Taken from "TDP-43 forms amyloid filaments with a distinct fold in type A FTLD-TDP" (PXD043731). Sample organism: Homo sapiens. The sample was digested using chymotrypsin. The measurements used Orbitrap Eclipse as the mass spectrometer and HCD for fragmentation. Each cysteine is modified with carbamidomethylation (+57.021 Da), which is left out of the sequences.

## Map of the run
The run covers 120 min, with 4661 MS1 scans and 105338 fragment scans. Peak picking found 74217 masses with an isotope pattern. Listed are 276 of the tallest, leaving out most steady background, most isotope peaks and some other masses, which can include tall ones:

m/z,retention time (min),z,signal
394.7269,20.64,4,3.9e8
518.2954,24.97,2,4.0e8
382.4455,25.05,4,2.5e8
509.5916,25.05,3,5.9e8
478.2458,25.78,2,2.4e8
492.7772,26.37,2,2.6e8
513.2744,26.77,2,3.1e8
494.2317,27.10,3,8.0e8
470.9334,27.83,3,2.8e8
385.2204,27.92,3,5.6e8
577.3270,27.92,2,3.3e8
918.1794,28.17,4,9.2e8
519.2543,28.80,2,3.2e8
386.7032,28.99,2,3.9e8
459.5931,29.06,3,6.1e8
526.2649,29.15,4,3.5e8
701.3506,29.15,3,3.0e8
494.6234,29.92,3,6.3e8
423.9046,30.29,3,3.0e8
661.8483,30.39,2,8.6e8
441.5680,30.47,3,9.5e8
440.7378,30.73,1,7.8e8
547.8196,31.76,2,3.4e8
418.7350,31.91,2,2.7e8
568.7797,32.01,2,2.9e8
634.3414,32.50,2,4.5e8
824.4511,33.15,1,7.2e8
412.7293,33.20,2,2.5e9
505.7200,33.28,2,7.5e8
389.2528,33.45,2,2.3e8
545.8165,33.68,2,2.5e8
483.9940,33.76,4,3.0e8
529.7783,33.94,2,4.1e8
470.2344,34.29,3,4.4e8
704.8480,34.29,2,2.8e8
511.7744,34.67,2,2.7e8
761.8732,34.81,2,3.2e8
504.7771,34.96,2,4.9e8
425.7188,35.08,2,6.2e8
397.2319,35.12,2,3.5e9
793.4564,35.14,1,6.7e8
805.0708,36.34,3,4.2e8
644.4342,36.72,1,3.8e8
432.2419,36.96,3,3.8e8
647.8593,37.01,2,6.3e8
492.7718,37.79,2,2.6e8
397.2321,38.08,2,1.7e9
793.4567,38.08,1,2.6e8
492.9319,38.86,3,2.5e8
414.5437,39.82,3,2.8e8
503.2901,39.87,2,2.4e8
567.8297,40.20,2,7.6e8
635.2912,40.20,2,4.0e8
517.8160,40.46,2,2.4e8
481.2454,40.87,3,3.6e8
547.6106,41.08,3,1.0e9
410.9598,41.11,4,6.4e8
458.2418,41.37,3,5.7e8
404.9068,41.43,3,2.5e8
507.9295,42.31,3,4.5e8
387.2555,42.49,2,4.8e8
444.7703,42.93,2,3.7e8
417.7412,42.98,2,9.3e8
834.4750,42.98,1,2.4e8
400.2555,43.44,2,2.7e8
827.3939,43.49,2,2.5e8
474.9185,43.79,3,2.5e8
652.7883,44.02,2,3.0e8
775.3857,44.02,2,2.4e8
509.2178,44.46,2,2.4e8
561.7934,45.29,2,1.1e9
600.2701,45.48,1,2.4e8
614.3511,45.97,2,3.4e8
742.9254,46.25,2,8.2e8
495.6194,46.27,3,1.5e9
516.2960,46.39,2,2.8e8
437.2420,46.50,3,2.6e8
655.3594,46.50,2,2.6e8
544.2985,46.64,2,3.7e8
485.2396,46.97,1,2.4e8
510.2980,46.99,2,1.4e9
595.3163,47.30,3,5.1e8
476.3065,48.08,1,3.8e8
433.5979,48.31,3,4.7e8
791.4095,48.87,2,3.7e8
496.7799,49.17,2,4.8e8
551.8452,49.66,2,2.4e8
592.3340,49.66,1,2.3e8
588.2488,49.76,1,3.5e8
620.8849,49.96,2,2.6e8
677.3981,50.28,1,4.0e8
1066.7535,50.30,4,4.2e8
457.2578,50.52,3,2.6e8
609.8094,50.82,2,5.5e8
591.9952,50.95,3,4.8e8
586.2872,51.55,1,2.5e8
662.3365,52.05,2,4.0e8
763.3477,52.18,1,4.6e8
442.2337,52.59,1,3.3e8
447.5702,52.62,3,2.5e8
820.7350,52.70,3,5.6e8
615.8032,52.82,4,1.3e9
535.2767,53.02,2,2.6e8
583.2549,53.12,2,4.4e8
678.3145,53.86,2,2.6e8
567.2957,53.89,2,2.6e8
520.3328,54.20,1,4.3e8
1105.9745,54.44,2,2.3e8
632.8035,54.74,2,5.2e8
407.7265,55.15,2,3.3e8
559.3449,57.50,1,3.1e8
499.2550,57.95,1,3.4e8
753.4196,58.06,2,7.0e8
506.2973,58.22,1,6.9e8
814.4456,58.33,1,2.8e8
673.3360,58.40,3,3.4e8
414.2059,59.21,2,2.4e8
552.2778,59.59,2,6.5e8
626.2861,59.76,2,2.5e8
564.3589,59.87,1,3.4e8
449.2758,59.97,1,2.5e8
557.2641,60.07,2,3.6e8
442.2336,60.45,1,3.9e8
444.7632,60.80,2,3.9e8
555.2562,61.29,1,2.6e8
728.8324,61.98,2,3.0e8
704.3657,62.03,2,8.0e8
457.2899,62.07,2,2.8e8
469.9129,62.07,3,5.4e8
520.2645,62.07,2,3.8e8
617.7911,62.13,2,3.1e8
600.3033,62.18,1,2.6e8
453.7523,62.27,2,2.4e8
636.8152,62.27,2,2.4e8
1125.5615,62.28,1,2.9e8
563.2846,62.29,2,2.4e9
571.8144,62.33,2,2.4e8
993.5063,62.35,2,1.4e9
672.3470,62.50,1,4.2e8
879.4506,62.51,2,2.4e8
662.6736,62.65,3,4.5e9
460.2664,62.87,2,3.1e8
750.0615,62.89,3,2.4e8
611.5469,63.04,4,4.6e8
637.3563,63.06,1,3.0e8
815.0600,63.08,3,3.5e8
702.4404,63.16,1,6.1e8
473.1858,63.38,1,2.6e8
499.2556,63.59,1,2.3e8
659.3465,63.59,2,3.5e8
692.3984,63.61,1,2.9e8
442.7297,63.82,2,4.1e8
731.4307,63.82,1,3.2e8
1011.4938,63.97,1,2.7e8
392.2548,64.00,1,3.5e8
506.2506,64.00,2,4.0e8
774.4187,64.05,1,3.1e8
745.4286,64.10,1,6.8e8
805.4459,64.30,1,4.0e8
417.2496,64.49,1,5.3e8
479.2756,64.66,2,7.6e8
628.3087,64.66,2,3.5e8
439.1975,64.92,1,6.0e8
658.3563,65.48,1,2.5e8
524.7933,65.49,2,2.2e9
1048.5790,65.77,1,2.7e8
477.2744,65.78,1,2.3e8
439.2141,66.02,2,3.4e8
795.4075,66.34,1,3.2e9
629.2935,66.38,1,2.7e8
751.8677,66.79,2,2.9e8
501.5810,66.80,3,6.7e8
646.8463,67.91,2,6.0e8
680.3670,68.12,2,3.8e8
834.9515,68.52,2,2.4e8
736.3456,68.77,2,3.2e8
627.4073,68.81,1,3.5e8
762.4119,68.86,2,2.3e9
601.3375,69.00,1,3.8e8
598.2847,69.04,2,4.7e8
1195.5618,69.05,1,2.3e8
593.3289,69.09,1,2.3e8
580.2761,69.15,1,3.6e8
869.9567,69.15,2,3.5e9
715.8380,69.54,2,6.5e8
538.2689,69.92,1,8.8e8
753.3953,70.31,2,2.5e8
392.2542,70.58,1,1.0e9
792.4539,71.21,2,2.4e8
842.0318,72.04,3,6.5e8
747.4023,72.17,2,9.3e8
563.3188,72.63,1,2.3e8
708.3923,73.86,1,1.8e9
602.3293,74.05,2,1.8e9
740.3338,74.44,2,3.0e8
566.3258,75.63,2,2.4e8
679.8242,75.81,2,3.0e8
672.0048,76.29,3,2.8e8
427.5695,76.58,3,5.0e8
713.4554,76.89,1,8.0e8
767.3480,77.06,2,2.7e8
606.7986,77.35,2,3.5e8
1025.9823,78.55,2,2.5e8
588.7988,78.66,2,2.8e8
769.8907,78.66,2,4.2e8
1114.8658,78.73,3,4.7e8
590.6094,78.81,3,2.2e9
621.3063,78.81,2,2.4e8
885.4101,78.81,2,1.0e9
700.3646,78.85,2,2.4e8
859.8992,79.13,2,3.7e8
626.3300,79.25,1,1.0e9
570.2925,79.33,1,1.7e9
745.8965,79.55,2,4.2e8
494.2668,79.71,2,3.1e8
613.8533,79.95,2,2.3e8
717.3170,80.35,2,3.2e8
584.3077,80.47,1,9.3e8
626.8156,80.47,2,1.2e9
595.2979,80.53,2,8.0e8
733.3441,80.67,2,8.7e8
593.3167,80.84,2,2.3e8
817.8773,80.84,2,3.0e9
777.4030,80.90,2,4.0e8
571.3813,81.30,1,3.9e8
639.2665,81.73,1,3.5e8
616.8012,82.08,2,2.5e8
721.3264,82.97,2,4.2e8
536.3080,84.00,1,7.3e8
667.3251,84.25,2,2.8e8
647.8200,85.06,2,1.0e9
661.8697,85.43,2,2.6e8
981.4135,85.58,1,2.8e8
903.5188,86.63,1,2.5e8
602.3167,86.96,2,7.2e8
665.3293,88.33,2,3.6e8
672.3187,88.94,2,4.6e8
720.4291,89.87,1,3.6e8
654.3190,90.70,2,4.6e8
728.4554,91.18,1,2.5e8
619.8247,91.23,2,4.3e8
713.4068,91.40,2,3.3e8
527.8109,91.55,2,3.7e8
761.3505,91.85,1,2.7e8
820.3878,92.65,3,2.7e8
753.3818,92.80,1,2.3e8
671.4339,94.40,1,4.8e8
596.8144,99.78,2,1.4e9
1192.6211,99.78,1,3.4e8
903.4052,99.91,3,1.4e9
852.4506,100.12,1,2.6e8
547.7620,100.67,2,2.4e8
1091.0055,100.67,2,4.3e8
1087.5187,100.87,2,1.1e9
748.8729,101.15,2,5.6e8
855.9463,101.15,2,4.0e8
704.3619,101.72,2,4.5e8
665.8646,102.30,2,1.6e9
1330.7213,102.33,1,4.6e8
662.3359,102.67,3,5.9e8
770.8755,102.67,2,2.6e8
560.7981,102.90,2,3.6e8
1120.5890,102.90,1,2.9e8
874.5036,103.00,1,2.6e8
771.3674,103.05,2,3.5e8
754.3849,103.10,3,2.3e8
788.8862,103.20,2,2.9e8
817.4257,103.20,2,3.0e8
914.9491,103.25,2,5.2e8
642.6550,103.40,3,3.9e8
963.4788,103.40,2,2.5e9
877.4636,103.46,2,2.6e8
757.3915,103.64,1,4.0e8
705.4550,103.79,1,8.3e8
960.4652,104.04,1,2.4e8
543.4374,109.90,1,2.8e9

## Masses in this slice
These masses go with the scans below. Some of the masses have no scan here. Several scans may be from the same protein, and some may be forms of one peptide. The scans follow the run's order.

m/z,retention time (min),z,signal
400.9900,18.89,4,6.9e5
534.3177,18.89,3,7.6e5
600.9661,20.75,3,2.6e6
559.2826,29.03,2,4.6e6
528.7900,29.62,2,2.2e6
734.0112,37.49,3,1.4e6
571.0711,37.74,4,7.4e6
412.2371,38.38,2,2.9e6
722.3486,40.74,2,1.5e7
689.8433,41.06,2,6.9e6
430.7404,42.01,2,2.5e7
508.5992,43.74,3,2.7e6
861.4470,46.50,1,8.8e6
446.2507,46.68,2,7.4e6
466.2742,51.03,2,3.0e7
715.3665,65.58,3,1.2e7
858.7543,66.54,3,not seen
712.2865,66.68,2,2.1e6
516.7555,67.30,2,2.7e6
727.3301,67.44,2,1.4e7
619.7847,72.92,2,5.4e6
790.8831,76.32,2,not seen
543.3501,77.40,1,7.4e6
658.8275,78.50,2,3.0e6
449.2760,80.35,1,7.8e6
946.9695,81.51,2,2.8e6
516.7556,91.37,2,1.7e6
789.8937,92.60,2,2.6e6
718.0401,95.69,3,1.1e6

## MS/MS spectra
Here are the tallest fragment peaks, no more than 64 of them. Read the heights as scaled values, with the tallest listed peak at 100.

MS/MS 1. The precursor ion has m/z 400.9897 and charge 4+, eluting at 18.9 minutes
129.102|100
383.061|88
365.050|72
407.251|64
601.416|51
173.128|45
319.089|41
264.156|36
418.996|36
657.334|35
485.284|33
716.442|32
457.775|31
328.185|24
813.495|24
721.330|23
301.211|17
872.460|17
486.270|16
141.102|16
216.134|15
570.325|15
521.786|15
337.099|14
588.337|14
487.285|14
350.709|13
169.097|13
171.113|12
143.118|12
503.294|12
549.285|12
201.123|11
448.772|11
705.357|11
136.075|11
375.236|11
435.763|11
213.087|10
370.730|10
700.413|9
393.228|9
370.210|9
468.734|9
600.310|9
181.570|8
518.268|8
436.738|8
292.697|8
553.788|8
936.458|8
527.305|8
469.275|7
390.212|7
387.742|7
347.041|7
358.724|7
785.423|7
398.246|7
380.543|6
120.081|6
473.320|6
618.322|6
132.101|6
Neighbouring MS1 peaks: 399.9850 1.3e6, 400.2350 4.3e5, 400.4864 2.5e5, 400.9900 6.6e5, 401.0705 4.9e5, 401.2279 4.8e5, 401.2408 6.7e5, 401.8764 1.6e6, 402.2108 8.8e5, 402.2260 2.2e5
Possible peptides:
1. SLKGTTVTPDKRKGL 99%
Source protein: Proteasomal ubiquitin receptor ADRM1 (ADRM1, Q16186)
Peaks accounted for:
132.101 y1
171.113 y2-H2O
173.128 a2
201.123 b2
292.697 y5-NH3²⁺
301.211 y5²⁺
358.724 y6²⁺
398.246 y7-H2O²⁺
407.251 y7²⁺
448.772 y8-H2O²⁺
457.775 y8²⁺
469.275 b5-H2O
473.320 y4
487.285 b5
570.325 b6-H2O
588.337 b6
601.416 y5
716.442 y6
813.495 y7

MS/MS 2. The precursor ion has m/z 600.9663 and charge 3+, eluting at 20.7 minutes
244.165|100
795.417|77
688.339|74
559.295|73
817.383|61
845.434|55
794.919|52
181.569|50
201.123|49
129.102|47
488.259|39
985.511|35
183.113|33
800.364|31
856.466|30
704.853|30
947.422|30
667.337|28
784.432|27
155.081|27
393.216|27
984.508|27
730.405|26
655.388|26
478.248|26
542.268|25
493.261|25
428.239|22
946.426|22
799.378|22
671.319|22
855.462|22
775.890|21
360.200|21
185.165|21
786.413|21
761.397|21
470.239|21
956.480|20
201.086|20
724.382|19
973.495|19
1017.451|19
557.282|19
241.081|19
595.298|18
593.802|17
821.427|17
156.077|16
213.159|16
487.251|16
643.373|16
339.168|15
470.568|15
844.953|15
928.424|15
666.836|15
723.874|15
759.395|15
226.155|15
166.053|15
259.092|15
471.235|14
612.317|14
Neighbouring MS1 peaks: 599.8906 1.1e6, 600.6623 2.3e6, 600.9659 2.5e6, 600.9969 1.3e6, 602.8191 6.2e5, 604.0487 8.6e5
Possible peptides:
1. KRQLEEAEEEAQRAN 99%
Source protein: Myosin-9 (MYH9, P35579)
Peaks accounted for:
360.200 y3
428.239 b7²⁺
471.235 y4-NH3
488.259 y4
542.268 y5-NH3
557.282 b9²⁺
559.295 y5
595.298 p-NH3³⁺
655.388 b5
671.319 y6-NH3
688.339 y6
784.432 b6
799.378 y7-H2O
800.364 y7-NH3
817.383 y7
855.462 b7
928.424 y8-H2O
946.426 y8
984.508 b8
1017.451 y9

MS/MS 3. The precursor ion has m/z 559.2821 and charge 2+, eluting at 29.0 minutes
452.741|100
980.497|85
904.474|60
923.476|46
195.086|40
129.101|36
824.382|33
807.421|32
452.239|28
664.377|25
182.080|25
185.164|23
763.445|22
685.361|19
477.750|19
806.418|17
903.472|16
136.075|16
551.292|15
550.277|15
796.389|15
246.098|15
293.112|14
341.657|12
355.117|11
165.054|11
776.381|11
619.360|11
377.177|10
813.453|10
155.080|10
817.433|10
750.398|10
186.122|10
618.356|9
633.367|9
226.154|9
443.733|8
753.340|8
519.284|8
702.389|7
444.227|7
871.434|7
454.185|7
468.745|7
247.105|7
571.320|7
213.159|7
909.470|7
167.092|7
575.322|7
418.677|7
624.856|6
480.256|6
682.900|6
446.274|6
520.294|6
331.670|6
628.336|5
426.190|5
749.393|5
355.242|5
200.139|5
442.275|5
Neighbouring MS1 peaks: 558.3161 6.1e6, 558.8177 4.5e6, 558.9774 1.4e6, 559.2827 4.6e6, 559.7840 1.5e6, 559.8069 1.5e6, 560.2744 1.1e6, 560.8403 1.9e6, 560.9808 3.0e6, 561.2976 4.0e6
Possible peptides:
1. HGCVIAAARY 99%
Source protein: TRPM8 channel-associated factor 1 (TCAF1, Q9Y4C2)
Peaks accounted for:
136.075 imm. Y
167.092 a2
182.080 y1
195.086 b2
355.117 b3
426.190 a4
444.227 CVIA internal
454.185 b4
468.745 b9²⁺
480.256 y4
550.277 p-H2O²⁺
551.292 y5
664.377 y6
763.445 y7
923.476 y8
980.497 y9
Looks chimeric with: RVVSEGGKPKVQVEY [z=3] - b3 355.242, b4 442.275, b5 571.320, b6 628.336, b7 685.361, b8 813.453

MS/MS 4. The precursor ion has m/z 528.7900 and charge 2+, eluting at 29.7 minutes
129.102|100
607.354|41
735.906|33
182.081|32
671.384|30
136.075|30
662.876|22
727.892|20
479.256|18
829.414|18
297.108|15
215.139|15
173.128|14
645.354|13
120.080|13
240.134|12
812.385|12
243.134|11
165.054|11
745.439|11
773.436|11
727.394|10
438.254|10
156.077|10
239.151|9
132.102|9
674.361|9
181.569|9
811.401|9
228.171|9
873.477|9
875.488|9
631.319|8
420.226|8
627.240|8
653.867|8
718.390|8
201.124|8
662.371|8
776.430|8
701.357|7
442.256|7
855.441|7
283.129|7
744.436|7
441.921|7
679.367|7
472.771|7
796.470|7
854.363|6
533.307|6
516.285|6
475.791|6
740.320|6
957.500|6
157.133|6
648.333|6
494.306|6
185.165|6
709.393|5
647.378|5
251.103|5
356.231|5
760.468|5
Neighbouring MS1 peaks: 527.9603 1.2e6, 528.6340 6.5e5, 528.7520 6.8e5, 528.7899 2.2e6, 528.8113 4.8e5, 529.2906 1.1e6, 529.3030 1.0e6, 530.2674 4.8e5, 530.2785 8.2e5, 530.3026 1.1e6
Possible peptides:
1. VKQKYLDY 99%
Source protein: Melanoma-associated antigen D1 (MAGED1, Q9Y5V3) (or a close relative)
Peaks accounted for:
136.075 imm. Y
182.081 y1
228.171 b2
297.108 y2
356.231 b3
420.226 QKY internal
438.254 b7²⁺
479.256 y7²⁺
533.307 QKYL internal
647.378 b5
701.357 y5
760.468 b6
811.401 y6-H2O
812.385 y6-NH3
829.414 y6
875.488 b7
957.500 y7

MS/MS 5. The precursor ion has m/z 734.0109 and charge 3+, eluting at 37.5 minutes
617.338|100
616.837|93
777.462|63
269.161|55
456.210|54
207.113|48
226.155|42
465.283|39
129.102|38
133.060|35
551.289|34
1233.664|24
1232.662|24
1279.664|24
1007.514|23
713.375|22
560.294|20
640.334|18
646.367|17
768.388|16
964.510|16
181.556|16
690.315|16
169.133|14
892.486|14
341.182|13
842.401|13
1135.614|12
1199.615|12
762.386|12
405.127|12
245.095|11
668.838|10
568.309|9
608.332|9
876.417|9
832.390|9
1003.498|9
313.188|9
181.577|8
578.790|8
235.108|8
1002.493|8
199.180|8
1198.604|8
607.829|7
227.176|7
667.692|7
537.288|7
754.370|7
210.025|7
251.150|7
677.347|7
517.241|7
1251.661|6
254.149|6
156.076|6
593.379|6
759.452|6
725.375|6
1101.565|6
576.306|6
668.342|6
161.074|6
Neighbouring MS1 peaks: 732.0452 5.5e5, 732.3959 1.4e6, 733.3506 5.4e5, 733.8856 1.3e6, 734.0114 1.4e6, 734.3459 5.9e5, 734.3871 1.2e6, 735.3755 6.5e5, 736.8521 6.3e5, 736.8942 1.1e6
Possible peptides:
1. LLVKHSQTDQEPM[Oxidation]CPVGMN 75%
2. LLVKHSQTDQEP[Oxidation]MCPVGMN 10%
The fragments leave the site open.
Source protein: Collagen alpha-2(IV) chain (COL4A2, P08572)
Peaks accounted for (top candidate):
133.060 y1
199.180 a2
227.176 b2
517.241 y5
640.334 b11²⁺
762.386 b13²⁺
842.401 b14²⁺
1251.661 a11
1279.664 b11

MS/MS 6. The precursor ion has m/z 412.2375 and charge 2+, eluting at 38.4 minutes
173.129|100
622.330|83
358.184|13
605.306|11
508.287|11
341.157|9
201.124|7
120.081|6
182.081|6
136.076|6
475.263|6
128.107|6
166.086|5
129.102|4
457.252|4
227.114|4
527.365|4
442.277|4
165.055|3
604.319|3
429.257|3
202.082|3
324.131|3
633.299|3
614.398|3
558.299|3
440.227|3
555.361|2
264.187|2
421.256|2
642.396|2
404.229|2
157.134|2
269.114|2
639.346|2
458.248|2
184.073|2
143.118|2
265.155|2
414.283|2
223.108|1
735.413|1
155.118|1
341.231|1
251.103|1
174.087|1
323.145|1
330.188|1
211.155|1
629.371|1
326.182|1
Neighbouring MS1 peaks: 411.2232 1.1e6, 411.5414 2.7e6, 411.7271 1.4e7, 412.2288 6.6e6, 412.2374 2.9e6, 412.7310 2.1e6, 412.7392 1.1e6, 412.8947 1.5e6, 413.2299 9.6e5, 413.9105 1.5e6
Possible peptides:
1. ALRTISY 30%
2. ARLTLSY 30%
3. AIRITSY 25%
The fragments do not clearly separate these candidates.
Source protein: Amyloid-beta A4 precursor protein-binding family A member 2 (APBA2, Q99767), if the peptide is right
Peaks accounted for (top candidate):
136.076 imm. Y
157.134 a2
182.081 y1
251.103 y2-H2O
269.114 y2
341.231 b3
414.283 a4
442.277 b4
527.365 a5
555.361 b5
614.398 a6
639.346 y5
642.396 b6

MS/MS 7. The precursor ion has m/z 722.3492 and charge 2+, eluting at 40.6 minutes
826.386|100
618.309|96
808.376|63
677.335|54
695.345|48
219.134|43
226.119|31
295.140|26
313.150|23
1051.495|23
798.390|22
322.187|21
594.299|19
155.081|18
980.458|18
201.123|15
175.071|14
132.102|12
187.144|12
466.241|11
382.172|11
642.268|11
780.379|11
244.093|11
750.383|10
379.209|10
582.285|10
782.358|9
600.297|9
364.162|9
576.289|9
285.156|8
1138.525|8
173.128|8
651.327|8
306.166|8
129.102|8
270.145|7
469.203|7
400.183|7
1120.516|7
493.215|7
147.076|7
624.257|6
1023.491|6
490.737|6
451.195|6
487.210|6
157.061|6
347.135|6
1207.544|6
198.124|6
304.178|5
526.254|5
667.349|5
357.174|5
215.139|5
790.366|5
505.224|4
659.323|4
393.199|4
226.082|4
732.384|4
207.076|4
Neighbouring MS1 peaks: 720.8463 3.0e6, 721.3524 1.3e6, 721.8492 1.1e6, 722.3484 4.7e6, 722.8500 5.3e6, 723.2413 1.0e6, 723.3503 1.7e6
Possible peptides:
1. ALHGSQTMPGASSSL 99%
Source protein: CUGBP Elav-like family member 4 (CELF4, Q9BZC1) (or a close relative)
Peaks accounted for:
132.102 y1
147.076 SS-CO internal
155.081 PG internal
157.061 SS-H2O internal
175.071 SS internal
201.123 y2-H2O
219.134 y2
226.119 PGA internal
304.178 b3-H2O
306.166 y3
313.150 PGAS internal
322.187 b3
379.209 b4
393.199 y4
400.183 PGASS internal
466.241 b5
490.737 b10²⁺
526.254 b11²⁺
576.289 b6-H2O
594.299 b6
600.297 y7-H2O
618.309 y7
667.349 a7
677.335 b7-H2O
695.345 b7
798.390 a8
808.376 b8-H2O
826.386 b8
980.458 b10
1051.495 b11
1120.516 b12-H2O
1138.525 b12
1207.544 b13-H2O

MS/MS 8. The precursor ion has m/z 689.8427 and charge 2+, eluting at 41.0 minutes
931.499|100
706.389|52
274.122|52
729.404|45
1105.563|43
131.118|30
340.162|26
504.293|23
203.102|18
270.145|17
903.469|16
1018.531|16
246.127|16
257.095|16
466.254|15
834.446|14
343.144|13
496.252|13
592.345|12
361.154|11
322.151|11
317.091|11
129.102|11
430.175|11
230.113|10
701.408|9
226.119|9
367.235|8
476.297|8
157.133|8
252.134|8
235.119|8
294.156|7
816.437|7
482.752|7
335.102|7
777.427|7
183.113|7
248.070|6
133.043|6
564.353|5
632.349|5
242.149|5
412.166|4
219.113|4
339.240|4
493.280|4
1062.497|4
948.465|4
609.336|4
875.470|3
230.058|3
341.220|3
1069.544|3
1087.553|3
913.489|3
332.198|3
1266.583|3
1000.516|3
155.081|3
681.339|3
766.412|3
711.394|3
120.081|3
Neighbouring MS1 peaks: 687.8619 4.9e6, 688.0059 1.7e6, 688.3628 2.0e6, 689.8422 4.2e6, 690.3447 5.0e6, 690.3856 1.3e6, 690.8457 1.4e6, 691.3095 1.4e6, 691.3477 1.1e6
Possible peptides:
1. LCSSPGAPIGVHPS 99%
Source protein: TRPM8 channel-associated factor 1 (TCAF1, Q9Y4C2)
Peaks accounted for:
133.043 imm. C(cam)
155.081 PG internal
203.102 y2
226.119 PGA internal
230.058 CS-H2O internal
235.119 HP internal
246.127 a2
248.070 CS internal
274.122 b2
294.156 GVH internal
317.091 CSS-H2O internal
322.151 y3-H2O
335.102 CSS internal
340.162 y3
343.144 b3-H2O
361.154 b3
367.235 PIGV internal
430.175 b4-H2O
466.254 y10²⁺
493.280 PGAPIG internal
496.252 y5
504.293 PIGVH internal
609.336 y6
706.389 y7
777.427 y8
816.437 y9-H2O
834.446 y9
913.489 y10-H2O
931.499 y10
1000.516 y11-H2O
1018.531 y11
1087.553 y12-H2O
1105.563 y12

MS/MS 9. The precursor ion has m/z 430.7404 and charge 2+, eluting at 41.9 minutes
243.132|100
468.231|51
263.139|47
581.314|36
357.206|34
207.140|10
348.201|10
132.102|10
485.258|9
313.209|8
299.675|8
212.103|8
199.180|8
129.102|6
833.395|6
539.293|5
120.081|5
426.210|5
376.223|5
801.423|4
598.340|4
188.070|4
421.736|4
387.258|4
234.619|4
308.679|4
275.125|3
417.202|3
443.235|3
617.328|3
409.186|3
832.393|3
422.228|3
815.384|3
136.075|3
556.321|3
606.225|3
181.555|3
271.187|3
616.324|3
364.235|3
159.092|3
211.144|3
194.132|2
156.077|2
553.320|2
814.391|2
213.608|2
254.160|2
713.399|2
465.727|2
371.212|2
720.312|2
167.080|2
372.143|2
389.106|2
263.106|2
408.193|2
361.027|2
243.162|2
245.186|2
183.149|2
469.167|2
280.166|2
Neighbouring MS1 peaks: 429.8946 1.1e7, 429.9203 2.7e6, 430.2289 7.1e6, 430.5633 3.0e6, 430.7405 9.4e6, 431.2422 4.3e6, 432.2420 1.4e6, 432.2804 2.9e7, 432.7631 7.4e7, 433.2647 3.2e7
Possible peptides:
1. RRGDLPF 80%
Source protein: Myosin-9 (MYH9, P35579), if the peptide is right
Peaks accounted for:
120.081 imm. F
183.149 LP-CO internal
211.144 LP internal
234.619 b4-NH3²⁺
243.132 b4²⁺
263.139 y2
299.675 b5²⁺
313.209 b2
348.201 b6²⁺
376.223 y3
421.736 p-H2O²⁺
422.228 p-NH3²⁺
468.231 b4-NH3
485.258 b4
581.314 b5-NH3
598.340 b5

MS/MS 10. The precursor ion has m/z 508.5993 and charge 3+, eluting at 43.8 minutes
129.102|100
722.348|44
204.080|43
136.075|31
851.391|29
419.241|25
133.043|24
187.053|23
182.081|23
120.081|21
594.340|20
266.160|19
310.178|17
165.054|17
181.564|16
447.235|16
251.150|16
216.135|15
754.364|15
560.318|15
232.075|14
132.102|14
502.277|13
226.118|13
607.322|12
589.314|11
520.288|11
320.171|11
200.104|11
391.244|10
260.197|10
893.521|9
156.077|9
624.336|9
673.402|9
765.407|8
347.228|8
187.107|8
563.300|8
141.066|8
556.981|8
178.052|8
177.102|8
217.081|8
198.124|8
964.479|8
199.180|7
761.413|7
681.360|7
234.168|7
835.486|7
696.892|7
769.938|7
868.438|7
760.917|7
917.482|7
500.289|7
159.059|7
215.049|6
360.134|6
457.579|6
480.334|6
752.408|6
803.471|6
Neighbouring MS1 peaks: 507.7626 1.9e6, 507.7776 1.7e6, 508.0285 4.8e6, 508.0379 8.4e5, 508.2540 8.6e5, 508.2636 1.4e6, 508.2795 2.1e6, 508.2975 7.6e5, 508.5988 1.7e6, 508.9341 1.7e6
Possible peptides:
1. RYVTSDELLHKY 99%
Source protein: Prickle-like protein 2 (PRICKLE2, Q7Z3G6)
Peaks accounted for:
136.075 imm. Y
182.081 y1
310.178 y2
320.171 b2
391.244 a3
419.241 b3
447.235 y3
502.277 b4-H2O
520.288 b4
560.318 y4
589.314 b5-H2O
607.322 b5
673.402 y5
722.348 b6
851.391 b7
917.482 y7
964.479 b8

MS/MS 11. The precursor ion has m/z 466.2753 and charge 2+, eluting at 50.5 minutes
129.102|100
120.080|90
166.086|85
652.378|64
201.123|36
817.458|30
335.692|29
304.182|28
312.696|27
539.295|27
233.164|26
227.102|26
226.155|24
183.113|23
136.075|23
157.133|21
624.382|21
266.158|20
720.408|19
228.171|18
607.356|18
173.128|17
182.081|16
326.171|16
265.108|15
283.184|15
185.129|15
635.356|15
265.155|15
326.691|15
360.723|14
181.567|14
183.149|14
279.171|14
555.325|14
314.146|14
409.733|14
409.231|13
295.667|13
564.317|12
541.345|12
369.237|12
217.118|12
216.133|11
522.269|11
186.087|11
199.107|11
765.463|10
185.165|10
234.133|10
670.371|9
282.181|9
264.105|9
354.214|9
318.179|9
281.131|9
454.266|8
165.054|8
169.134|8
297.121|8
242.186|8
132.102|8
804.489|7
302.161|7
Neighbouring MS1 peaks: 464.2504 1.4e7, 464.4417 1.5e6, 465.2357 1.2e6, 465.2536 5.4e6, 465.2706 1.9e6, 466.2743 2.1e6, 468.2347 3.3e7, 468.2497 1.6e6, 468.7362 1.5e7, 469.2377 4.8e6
Possible peptides:
1. LPGVRELF with an M+1 precursor 40%
2. LPRIGDIF with an M+1 precursor 25%
3. LPKQGQIF with an M+1 precursor 15%
The fragments do not clearly separate these candidates.
Peaks accounted for (top candidate):
120.080 imm. F
166.086 y1
183.149 a2
279.171 y2
318.179 b6-NH3²⁺
326.691 b6²⁺
409.231 y7²⁺
409.733 y7²⁺ isotope
539.295 PGVRE internal
564.317 y4
624.382 a6
635.356 b6-NH3
652.378 b6
720.408 y6
765.463 b7
817.458 y7

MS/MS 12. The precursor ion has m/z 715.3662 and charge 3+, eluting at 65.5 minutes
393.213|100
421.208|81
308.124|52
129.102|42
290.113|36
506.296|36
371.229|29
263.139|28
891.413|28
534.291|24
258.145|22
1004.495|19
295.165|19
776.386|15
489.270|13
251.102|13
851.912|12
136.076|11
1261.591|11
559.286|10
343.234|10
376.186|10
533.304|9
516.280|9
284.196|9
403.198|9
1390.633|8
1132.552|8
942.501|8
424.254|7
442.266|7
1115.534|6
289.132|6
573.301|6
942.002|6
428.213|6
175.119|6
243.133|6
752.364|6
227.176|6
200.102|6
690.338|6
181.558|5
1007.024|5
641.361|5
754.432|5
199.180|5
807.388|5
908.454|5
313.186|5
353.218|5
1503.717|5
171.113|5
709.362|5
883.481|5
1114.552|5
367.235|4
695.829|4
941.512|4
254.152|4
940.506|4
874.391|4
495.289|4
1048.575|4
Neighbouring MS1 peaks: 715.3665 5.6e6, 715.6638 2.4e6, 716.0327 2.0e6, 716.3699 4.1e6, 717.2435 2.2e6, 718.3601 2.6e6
Possible peptides:
1. EAKIAQLEEQLDNETKER 99%
Source protein: Myosin-9 (MYH9, P35579)
Peaks accounted for:
175.119 y1
313.186 IAQ internal
424.254 b4-H2O
442.266 b4
495.289 b5-H2O
516.280 y4-NH3
533.304 y4
641.361 b6
695.829 y11²⁺
709.362 p-H2O³⁺
752.364 y12²⁺
754.432 b7
776.386 y6
807.388 y13-H2O²⁺
851.912 y14²⁺
874.391 y7-NH3
883.481 b8
891.413 y7
908.454 y15²⁺
1004.495 y8
1114.552 y9-H2O
1115.534 y9-NH3
1132.552 y9
1261.591 y10
1390.633 y11
1503.717 y12

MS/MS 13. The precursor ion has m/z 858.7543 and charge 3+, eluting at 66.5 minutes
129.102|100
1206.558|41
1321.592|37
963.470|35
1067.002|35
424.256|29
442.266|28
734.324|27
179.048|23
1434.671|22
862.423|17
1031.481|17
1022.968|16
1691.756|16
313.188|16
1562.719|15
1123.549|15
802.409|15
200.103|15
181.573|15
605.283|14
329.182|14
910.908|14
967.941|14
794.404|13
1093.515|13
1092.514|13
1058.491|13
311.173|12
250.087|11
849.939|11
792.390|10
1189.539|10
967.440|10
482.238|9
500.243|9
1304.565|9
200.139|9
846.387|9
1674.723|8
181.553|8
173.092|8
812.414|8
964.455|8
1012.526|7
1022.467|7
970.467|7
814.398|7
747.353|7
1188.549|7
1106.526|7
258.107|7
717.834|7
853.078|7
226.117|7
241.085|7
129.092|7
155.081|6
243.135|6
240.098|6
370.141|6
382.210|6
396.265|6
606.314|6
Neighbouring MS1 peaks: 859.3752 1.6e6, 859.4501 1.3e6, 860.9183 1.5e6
Relative to scan 12, this peptide measures about 430.16 Da heavier. Recurring here: scan 12's b4. Moved by the same mass: scan 12's y1 to 605.283 (y5 here), y4 to 963.470 (y8 here), y6 to 1206.558 (y10 here), y7 to 1321.592 (y11 here), y8 to 1434.671 (y12 here).
Possible peptides:
1. EAKIAQLEEQLDNETKERQAAC 99%
Source protein: Myosin-9 (MYH9, P35579)
Peaks accounted for:
173.092 a2
179.048 y1
200.103 AQ internal
200.139 AK internal
240.098 EQ-H2O internal
243.135 LE internal
250.087 y2
258.107 EQ internal
311.173 b3-H2O
313.188 IAQ internal
329.182 b3
424.256 b4-H2O
442.266 b4
482.238 y8²⁺
605.283 y5
717.834 y12²⁺
734.324 y6
846.387 y14²⁺
853.078 p-NH3³⁺
862.423 y7
910.908 y15²⁺
963.470 y8
967.440 y16²⁺
967.941 y16²⁺ isotope
1012.526 b9
1022.467 y17-H2O²⁺
1022.968 y17-NH3²⁺
1031.481 y17²⁺
1058.491 y18-NH3²⁺
1067.002 y18²⁺
1092.514 y9
1093.515 y9 isotope
1123.549 y19²⁺
1188.549 y10-H2O
1189.539 y10-NH3
1206.558 y10
1304.565 y11-NH3
1321.592 y11
1434.671 y12
1562.719 y13
1674.723 y14-NH3
1691.756 y14

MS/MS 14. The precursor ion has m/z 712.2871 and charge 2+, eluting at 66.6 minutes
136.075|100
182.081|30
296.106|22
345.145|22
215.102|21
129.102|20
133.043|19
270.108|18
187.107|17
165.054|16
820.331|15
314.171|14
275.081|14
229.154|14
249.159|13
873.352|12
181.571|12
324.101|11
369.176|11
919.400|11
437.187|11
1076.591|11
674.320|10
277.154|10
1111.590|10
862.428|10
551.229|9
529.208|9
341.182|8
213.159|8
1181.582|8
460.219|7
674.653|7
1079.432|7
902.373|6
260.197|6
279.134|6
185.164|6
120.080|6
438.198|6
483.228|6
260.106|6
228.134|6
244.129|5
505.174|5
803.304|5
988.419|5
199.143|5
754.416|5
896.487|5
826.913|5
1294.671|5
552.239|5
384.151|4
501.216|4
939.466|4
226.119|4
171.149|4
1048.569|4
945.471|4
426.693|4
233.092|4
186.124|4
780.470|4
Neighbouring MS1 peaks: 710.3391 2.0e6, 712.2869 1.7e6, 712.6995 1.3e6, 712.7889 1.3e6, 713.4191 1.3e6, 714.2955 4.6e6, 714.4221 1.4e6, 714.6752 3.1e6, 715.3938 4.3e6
Possible peptides:
1. LYCNPGDVCYY 99%
Source protein: Collagen alpha-2(IV) chain (COL4A2, P08572)
Peaks accounted for:
133.043 imm. C(cam)
136.075 imm. Y
182.081 y1
249.159 a2
270.108 PGD internal
277.154 b2
345.145 y2
369.176 PGDV internal
384.151 NPGD internal
437.187 b3
505.174 y3
529.208 PGDVC internal
551.229 b4
803.304 b7-NH3
820.331 b7
873.352 y7
902.373 b8-NH3
919.400 b8
1079.432 b9

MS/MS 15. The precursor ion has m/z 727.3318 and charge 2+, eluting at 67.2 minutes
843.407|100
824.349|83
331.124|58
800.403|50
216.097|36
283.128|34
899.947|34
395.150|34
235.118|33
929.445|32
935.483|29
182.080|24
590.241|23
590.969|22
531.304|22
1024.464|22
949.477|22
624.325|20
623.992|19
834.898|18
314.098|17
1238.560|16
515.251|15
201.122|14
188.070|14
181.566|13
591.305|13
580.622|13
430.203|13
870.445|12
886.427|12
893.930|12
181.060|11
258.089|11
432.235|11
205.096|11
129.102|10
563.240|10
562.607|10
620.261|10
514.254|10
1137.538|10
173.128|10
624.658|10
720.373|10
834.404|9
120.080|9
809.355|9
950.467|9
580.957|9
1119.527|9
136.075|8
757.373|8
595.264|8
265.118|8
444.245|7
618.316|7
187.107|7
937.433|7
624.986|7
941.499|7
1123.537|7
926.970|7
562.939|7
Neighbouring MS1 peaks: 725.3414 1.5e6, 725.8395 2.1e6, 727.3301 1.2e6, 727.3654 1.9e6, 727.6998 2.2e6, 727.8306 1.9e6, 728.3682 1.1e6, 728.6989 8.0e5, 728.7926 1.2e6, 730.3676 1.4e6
Possible peptides:
1. SQDVSIPHCPAGW 99%
Source protein: Collagen alpha-2(IV) chain (COL4A2, P08572)
Peaks accounted for:
205.096 y1
216.097 b2
314.098 b3-NH3
331.124 b3
395.150 PHC internal
430.203 y4
563.240 PHCPA internal
590.241 y5
620.261 PHCPAG internal
824.349 y7
937.433 y8
1024.464 b9
1123.537 y10
1238.560 y11

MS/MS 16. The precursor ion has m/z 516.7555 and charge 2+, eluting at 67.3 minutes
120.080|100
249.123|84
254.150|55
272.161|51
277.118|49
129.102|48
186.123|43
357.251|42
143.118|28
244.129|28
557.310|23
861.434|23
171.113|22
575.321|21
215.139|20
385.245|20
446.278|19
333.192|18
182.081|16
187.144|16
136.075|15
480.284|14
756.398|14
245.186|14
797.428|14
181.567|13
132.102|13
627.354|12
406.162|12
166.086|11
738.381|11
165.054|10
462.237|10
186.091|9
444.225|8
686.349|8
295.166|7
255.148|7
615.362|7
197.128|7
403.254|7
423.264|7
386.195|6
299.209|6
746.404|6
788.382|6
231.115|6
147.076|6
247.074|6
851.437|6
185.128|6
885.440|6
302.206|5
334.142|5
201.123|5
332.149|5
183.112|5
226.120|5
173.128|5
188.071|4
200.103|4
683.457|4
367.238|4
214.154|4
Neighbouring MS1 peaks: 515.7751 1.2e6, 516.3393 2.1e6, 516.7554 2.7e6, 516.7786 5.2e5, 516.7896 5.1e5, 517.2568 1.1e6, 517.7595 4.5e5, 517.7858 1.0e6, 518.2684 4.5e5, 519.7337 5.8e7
Possible peptides:
1. FEEFGKIY 99%
Source protein: CUGBP Elav-like family member 4 (CELF4, Q9BZC1)
Peaks accounted for:
120.080 imm. F
136.075 imm. Y
182.081 y1
249.123 a2
277.118 b2
295.166 y2
299.209 GKI internal
333.192 FGK internal
334.142 EFG internal
406.162 b3
423.264 y3
446.278 FGKI internal
462.237 EFGK internal
480.284 y4
627.354 y5
738.381 y6-H2O
756.398 y6
851.437 b7
885.440 y7

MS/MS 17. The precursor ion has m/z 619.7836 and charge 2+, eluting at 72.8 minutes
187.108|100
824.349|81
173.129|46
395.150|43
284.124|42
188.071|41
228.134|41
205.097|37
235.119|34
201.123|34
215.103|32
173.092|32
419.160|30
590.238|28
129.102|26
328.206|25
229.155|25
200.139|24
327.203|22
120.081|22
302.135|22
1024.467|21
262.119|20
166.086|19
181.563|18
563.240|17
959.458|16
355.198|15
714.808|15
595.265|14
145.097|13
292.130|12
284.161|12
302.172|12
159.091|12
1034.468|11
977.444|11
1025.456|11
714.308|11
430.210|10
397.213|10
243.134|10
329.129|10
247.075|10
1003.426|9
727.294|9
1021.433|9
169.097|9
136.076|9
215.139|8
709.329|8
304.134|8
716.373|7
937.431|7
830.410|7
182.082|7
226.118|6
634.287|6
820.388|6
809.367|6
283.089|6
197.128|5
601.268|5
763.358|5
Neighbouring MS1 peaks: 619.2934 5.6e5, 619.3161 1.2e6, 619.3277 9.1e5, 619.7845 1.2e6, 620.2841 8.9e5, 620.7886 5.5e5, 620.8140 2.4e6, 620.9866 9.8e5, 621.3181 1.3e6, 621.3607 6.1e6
Against scan 15, this peptide measures about 215.10 Da lighter. Recurring here: scan 15's y1, y4, y5, y7 and y8. Shifted by that mass: scan 15's b9 to 809.367 (b7 here).
Possible peptides:
1. DVSIPHCPAGW 99%
Source protein: Collagen alpha-2(IV) chain (COL4A2, P08572)
Peaks accounted for:
159.091 imm. W
187.108 a2
205.097 y1
215.103 b2
226.118 PAG internal
262.119 y2
284.124 b3-H2O
302.135 b3
329.129 CPA internal
395.150 PHC internal
397.213 b4-H2O
430.210 y4
563.240 PHCPA internal
590.238 y5
727.294 y6
809.367 b7
824.349 y7
937.431 y8
977.444 b9
1024.467 y9
1034.468 b10

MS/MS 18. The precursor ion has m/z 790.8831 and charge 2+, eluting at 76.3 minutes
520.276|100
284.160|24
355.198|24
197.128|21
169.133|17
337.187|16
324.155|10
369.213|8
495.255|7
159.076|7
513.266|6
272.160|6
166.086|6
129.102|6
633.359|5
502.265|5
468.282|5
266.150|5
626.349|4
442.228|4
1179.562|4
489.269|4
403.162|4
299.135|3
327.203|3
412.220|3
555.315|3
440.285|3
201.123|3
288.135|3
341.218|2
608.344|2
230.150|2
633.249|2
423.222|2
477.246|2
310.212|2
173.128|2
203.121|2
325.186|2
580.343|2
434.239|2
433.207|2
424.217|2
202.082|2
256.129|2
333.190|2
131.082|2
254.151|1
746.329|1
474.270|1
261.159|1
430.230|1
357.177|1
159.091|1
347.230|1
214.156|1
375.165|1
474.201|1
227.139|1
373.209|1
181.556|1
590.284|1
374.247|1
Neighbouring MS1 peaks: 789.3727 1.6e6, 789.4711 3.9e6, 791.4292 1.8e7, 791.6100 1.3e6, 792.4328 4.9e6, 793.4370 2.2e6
Possible peptides:
1. LSNSPNYEEITKW 90%
Source protein: Tuftelin-interacting protein 11 (TFIP11, Q9UBB9)
Peaks accounted for:
159.091 imm. W
173.128 a2
201.123 b2
333.190 y2
434.239 y3
590.284 y9²⁺
1179.562 y9

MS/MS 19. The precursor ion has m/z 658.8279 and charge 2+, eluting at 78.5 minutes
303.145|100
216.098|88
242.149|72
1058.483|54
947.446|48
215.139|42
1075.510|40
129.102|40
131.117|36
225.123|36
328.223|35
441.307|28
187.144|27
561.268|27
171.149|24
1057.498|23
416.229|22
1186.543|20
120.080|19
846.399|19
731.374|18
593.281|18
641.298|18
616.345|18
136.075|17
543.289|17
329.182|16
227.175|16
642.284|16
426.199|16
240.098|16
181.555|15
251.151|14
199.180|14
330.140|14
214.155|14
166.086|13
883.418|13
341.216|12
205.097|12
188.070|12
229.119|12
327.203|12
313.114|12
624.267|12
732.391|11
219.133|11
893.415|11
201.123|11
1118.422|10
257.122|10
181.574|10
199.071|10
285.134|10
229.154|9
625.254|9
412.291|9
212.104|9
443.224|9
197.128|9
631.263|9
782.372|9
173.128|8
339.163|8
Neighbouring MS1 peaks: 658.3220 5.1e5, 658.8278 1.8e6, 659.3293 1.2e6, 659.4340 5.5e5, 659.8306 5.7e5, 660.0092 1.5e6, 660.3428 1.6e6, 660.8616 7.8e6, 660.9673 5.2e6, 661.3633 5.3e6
Possible peptides:
1. IQQTDDSLIHF 99%
Source protein: Proteasomal ubiquitin receptor ADRM1 (ADRM1, Q16186)
Peaks accounted for:
120.080 imm. F
166.086 y1
173.128 SL-CO internal
199.180 LI-CO internal
201.123 SL internal
214.155 a2
225.123 b2-NH3
227.175 LI internal
242.149 b2
251.151 IH internal
257.122 QQ internal
285.134 y2-H2O
303.145 y2
416.229 y3
593.281 y10-H2O²⁺
616.345 y5
731.374 y6
846.399 y7
883.418 b8-H2O
947.446 y8
1057.498 y9-H2O
1058.483 y9-NH3
1075.510 y9
1186.543 y10-NH3

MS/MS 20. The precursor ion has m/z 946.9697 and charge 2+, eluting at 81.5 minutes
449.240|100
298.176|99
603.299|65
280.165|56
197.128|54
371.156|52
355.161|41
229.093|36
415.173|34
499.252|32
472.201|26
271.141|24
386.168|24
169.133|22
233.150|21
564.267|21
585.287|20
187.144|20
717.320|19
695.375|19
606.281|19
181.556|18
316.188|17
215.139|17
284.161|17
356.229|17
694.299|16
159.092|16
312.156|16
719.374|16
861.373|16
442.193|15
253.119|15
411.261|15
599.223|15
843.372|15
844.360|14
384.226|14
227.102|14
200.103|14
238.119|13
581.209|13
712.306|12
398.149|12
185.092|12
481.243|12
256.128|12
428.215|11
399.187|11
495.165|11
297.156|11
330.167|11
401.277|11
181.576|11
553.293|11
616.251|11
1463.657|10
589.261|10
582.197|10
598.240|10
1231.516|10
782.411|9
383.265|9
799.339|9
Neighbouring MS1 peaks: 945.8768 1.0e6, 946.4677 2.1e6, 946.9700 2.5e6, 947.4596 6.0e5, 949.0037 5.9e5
Possible peptides:
1. LTTIPEQSFQGSPSADTL with an M+1 precursor 90%
Source protein: Collagen alpha-2(IV) chain (COL4A2, P08572)
Peaks accounted for:
187.144 a2
197.128 b2-H2O
215.139 b2
233.150 y2
238.119 PSA-H2O internal
256.128 PSA internal
298.176 b3-H2O
316.188 b3
330.167 y3-H2O
355.161 PEQ internal
371.156 PSAD internal
411.261 b4-H2O
442.193 PEQS internal
472.201 PSADT internal
585.287 y6-H2O
589.261 PEQSF internal
603.299 y6
717.320 PEQSFQ internal
1463.657 y14

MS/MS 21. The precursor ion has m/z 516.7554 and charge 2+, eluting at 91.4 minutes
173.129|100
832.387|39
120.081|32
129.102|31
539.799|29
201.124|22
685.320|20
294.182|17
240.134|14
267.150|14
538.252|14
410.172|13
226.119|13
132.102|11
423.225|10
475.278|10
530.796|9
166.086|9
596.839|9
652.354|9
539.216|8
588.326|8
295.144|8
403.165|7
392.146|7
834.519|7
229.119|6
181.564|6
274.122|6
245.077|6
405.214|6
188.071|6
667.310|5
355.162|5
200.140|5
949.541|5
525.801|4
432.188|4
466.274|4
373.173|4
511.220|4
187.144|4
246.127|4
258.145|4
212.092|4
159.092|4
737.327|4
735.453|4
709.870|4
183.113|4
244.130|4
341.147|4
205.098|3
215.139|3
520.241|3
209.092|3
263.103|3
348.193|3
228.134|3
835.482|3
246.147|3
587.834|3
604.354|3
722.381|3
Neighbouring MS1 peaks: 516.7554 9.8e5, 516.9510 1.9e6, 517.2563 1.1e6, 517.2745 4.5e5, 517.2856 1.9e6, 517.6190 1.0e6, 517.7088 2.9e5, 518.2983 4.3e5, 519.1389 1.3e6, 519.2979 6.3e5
Possible peptides:
1. SIFFDEKF 98%
Source protein: Synaptotagmin-12 (SYT12, Q8IV01)
Peaks accounted for:
120.081 imm. F
166.086 y1
173.129 a2
183.113 b2-H2O
201.124 b2
240.134 EK-H2O internal
245.077 DE internal
258.145 EK internal
263.103 FD internal
267.150 FF-CO internal
294.182 y2
295.144 FF internal
348.193 b3
355.162 DEK-H2O internal
373.173 DEK internal
392.146 FDE internal
405.214 y3-H2O
410.172 FFD internal
423.225 y3
520.241 y4-H2O
538.252 y4
539.216 FFDE internal
667.310 y5-H2O
685.320 y5
832.387 y6

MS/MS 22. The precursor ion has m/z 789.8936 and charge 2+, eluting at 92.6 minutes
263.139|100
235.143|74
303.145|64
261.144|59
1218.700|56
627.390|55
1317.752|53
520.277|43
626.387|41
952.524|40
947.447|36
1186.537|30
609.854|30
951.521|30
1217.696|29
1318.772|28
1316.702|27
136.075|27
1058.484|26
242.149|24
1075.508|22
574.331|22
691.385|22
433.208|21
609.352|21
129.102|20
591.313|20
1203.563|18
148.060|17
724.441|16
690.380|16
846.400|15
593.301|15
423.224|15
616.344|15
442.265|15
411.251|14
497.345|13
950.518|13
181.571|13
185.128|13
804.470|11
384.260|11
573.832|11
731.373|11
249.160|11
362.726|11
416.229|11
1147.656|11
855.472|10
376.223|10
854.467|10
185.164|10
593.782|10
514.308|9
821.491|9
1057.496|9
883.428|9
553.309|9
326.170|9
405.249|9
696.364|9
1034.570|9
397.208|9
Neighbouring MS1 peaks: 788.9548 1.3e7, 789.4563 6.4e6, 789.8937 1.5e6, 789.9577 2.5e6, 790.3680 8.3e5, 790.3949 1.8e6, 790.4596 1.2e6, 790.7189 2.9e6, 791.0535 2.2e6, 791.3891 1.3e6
Compared with scan 19, this peptide measures about 262.13 Da heavier. Recurring here: that scan's y2, y3, y5, y6, y7, y8 and y9.
Possible peptides:
1. VYIQQTDDSLIHF 99%
Source protein: Proteasomal ubiquitin receptor ADRM1 (ADRM1, Q16186)
Peaks accounted for:
136.075 imm. Y
235.143 a2
263.139 b2
303.145 y2
376.223 b3
416.229 y3
616.344 y5
731.373 y6
846.400 y7
947.447 y8
1057.496 y9-H2O
1058.484 y9-NH3
1075.508 y9
1186.537 y10-NH3
1203.563 y10

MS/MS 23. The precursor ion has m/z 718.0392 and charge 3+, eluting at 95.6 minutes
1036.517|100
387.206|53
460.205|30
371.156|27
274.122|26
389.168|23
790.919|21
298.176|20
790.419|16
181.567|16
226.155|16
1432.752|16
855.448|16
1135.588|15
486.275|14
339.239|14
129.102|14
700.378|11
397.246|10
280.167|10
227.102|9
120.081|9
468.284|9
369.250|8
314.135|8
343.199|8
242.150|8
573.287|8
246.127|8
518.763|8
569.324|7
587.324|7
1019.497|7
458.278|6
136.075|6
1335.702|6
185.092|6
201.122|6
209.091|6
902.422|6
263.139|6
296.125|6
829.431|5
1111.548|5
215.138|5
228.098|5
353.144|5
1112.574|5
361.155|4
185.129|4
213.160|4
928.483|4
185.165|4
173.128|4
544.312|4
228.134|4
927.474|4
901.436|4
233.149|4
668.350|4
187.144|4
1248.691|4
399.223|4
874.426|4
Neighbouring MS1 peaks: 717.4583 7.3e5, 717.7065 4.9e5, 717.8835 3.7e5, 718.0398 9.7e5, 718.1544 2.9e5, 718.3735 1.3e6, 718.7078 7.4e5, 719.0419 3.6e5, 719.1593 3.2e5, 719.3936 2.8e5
Possible peptides:
1. [Acetyl]-TTSGALFPSLVPGSRGASNKY 90%
Source protein: Proteasomal ubiquitin receptor ADRM1 (ADRM1, Q16186)
Peaks accounted for:
120.081 imm. F
136.075 imm. Y
173.128 SL-CO internal
185.092 PS internal
185.129 AL internal
185.165 LV-CO internal
201.122 SL internal
213.160 LV internal
227.102 b2-H2O
242.150 GAL internal
280.167 PSL-H2O internal
298.176 PSL internal
314.135 b3-H2O
371.156 b4-H2O
389.168 b4
397.246 PSLV internal
460.205 b5
518.763 y10²⁺
573.287 b6
668.350 y13²⁺
790.419 y15²⁺
790.919 y15²⁺ isotope
1019.497 y10-NH3
1036.517 y10
1135.588 y11
1335.702 y13
1432.752 y14

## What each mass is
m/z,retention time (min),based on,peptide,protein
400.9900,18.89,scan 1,SLKGTTVTPDKRKGL,ADRM1
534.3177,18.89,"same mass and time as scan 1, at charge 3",SLKGTTVTPDKRKGL,ADRM1
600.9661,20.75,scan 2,KRQLEEAEEEAQRAN,MYH9
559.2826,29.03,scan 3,HGCVIAAARY,TCAF1
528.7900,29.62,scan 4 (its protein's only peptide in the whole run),VKQKYLDY,MAGED1 (or a close relative) (rests on one peptide)
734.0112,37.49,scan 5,LLVKHSQTDQEPM[Oxidation]CPVGMN (site uncertain),COL4A2
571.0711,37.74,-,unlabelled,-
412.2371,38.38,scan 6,ALRTISY (only a guess),"APBA2, if the peptide is right"
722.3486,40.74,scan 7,ALHGSQTMPGASSSL,CELF4 (or a close relative)
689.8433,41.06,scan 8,LCSSPGAPIGVHPS,TCAF1
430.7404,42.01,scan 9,RRGDLPF (uncertain),"MYH9, if the peptide is right"
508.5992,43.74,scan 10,RYVTSDELLHKY,PRICKLE2
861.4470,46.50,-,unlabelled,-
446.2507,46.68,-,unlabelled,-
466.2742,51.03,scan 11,LPGVRELF with an M+1 precursor (only a guess),-
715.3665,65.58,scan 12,EAKIAQLEEQLDNETKER,MYH9
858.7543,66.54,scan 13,EAKIAQLEEQLDNETKERQAAC,MYH9
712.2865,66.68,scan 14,LYCNPGDVCYY,COL4A2
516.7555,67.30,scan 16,FEEFGKIY,CELF4
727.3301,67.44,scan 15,SQDVSIPHCPAGW,COL4A2
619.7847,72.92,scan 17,DVSIPHCPAGW,COL4A2
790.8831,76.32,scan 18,LSNSPNYEEITKW,TFIP11
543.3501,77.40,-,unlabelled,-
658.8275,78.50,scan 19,IQQTDDSLIHF,ADRM1
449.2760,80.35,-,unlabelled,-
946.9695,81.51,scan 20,LTTIPEQSFQGSPSADTL with an M+1 precursor,COL4A2
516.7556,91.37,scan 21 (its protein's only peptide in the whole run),SIFFDEKF,SYT12 (rests on one peptide)
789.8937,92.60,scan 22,VYIQQTDDSLIHF,ADRM1
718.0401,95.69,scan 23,[Acetyl]-TTSGALFPSLVPGSRGASNKY,ADRM1

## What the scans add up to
- Scans 1, 19, 22 and 23: 4 peptides of Proteasomal ubiquitin receptor ADRM1 (ADRM1, Q16186). These scans cover residues 2-22 and 32-59 of its 407 residues.
- Scans 2, 12 and 13: 3 peptides of Myosin-9 (MYH9, P35579). These scans cover residues 1813-1834 and 1876-1890 of its 1960 residues. Scan 9 may belong here too.
- Scans 3 and 8: 2 peptides of TRPM8 channel-associated factor 1 (TCAF1, Q9Y4C2). These scans cover residues 84-97 and 254-263 of its 921 residues.
- Scans 5, 14, 15, 17 and 20: 5 peptides of Collagen alpha-2(IV) chain (COL4A2, P08572). These scans cover residues 1491-1509, 1547-1557, 1604-1616 and 1676-1693 of its 1712 residues.
- Scans 7 and 16: 2 peptides of CUGBP Elav-like family member 4 (CELF4, Q9BZC1). These scans cover residues 74-81 and 211-225 of its 486 residues. 1 of the peptides could also come from a close relative.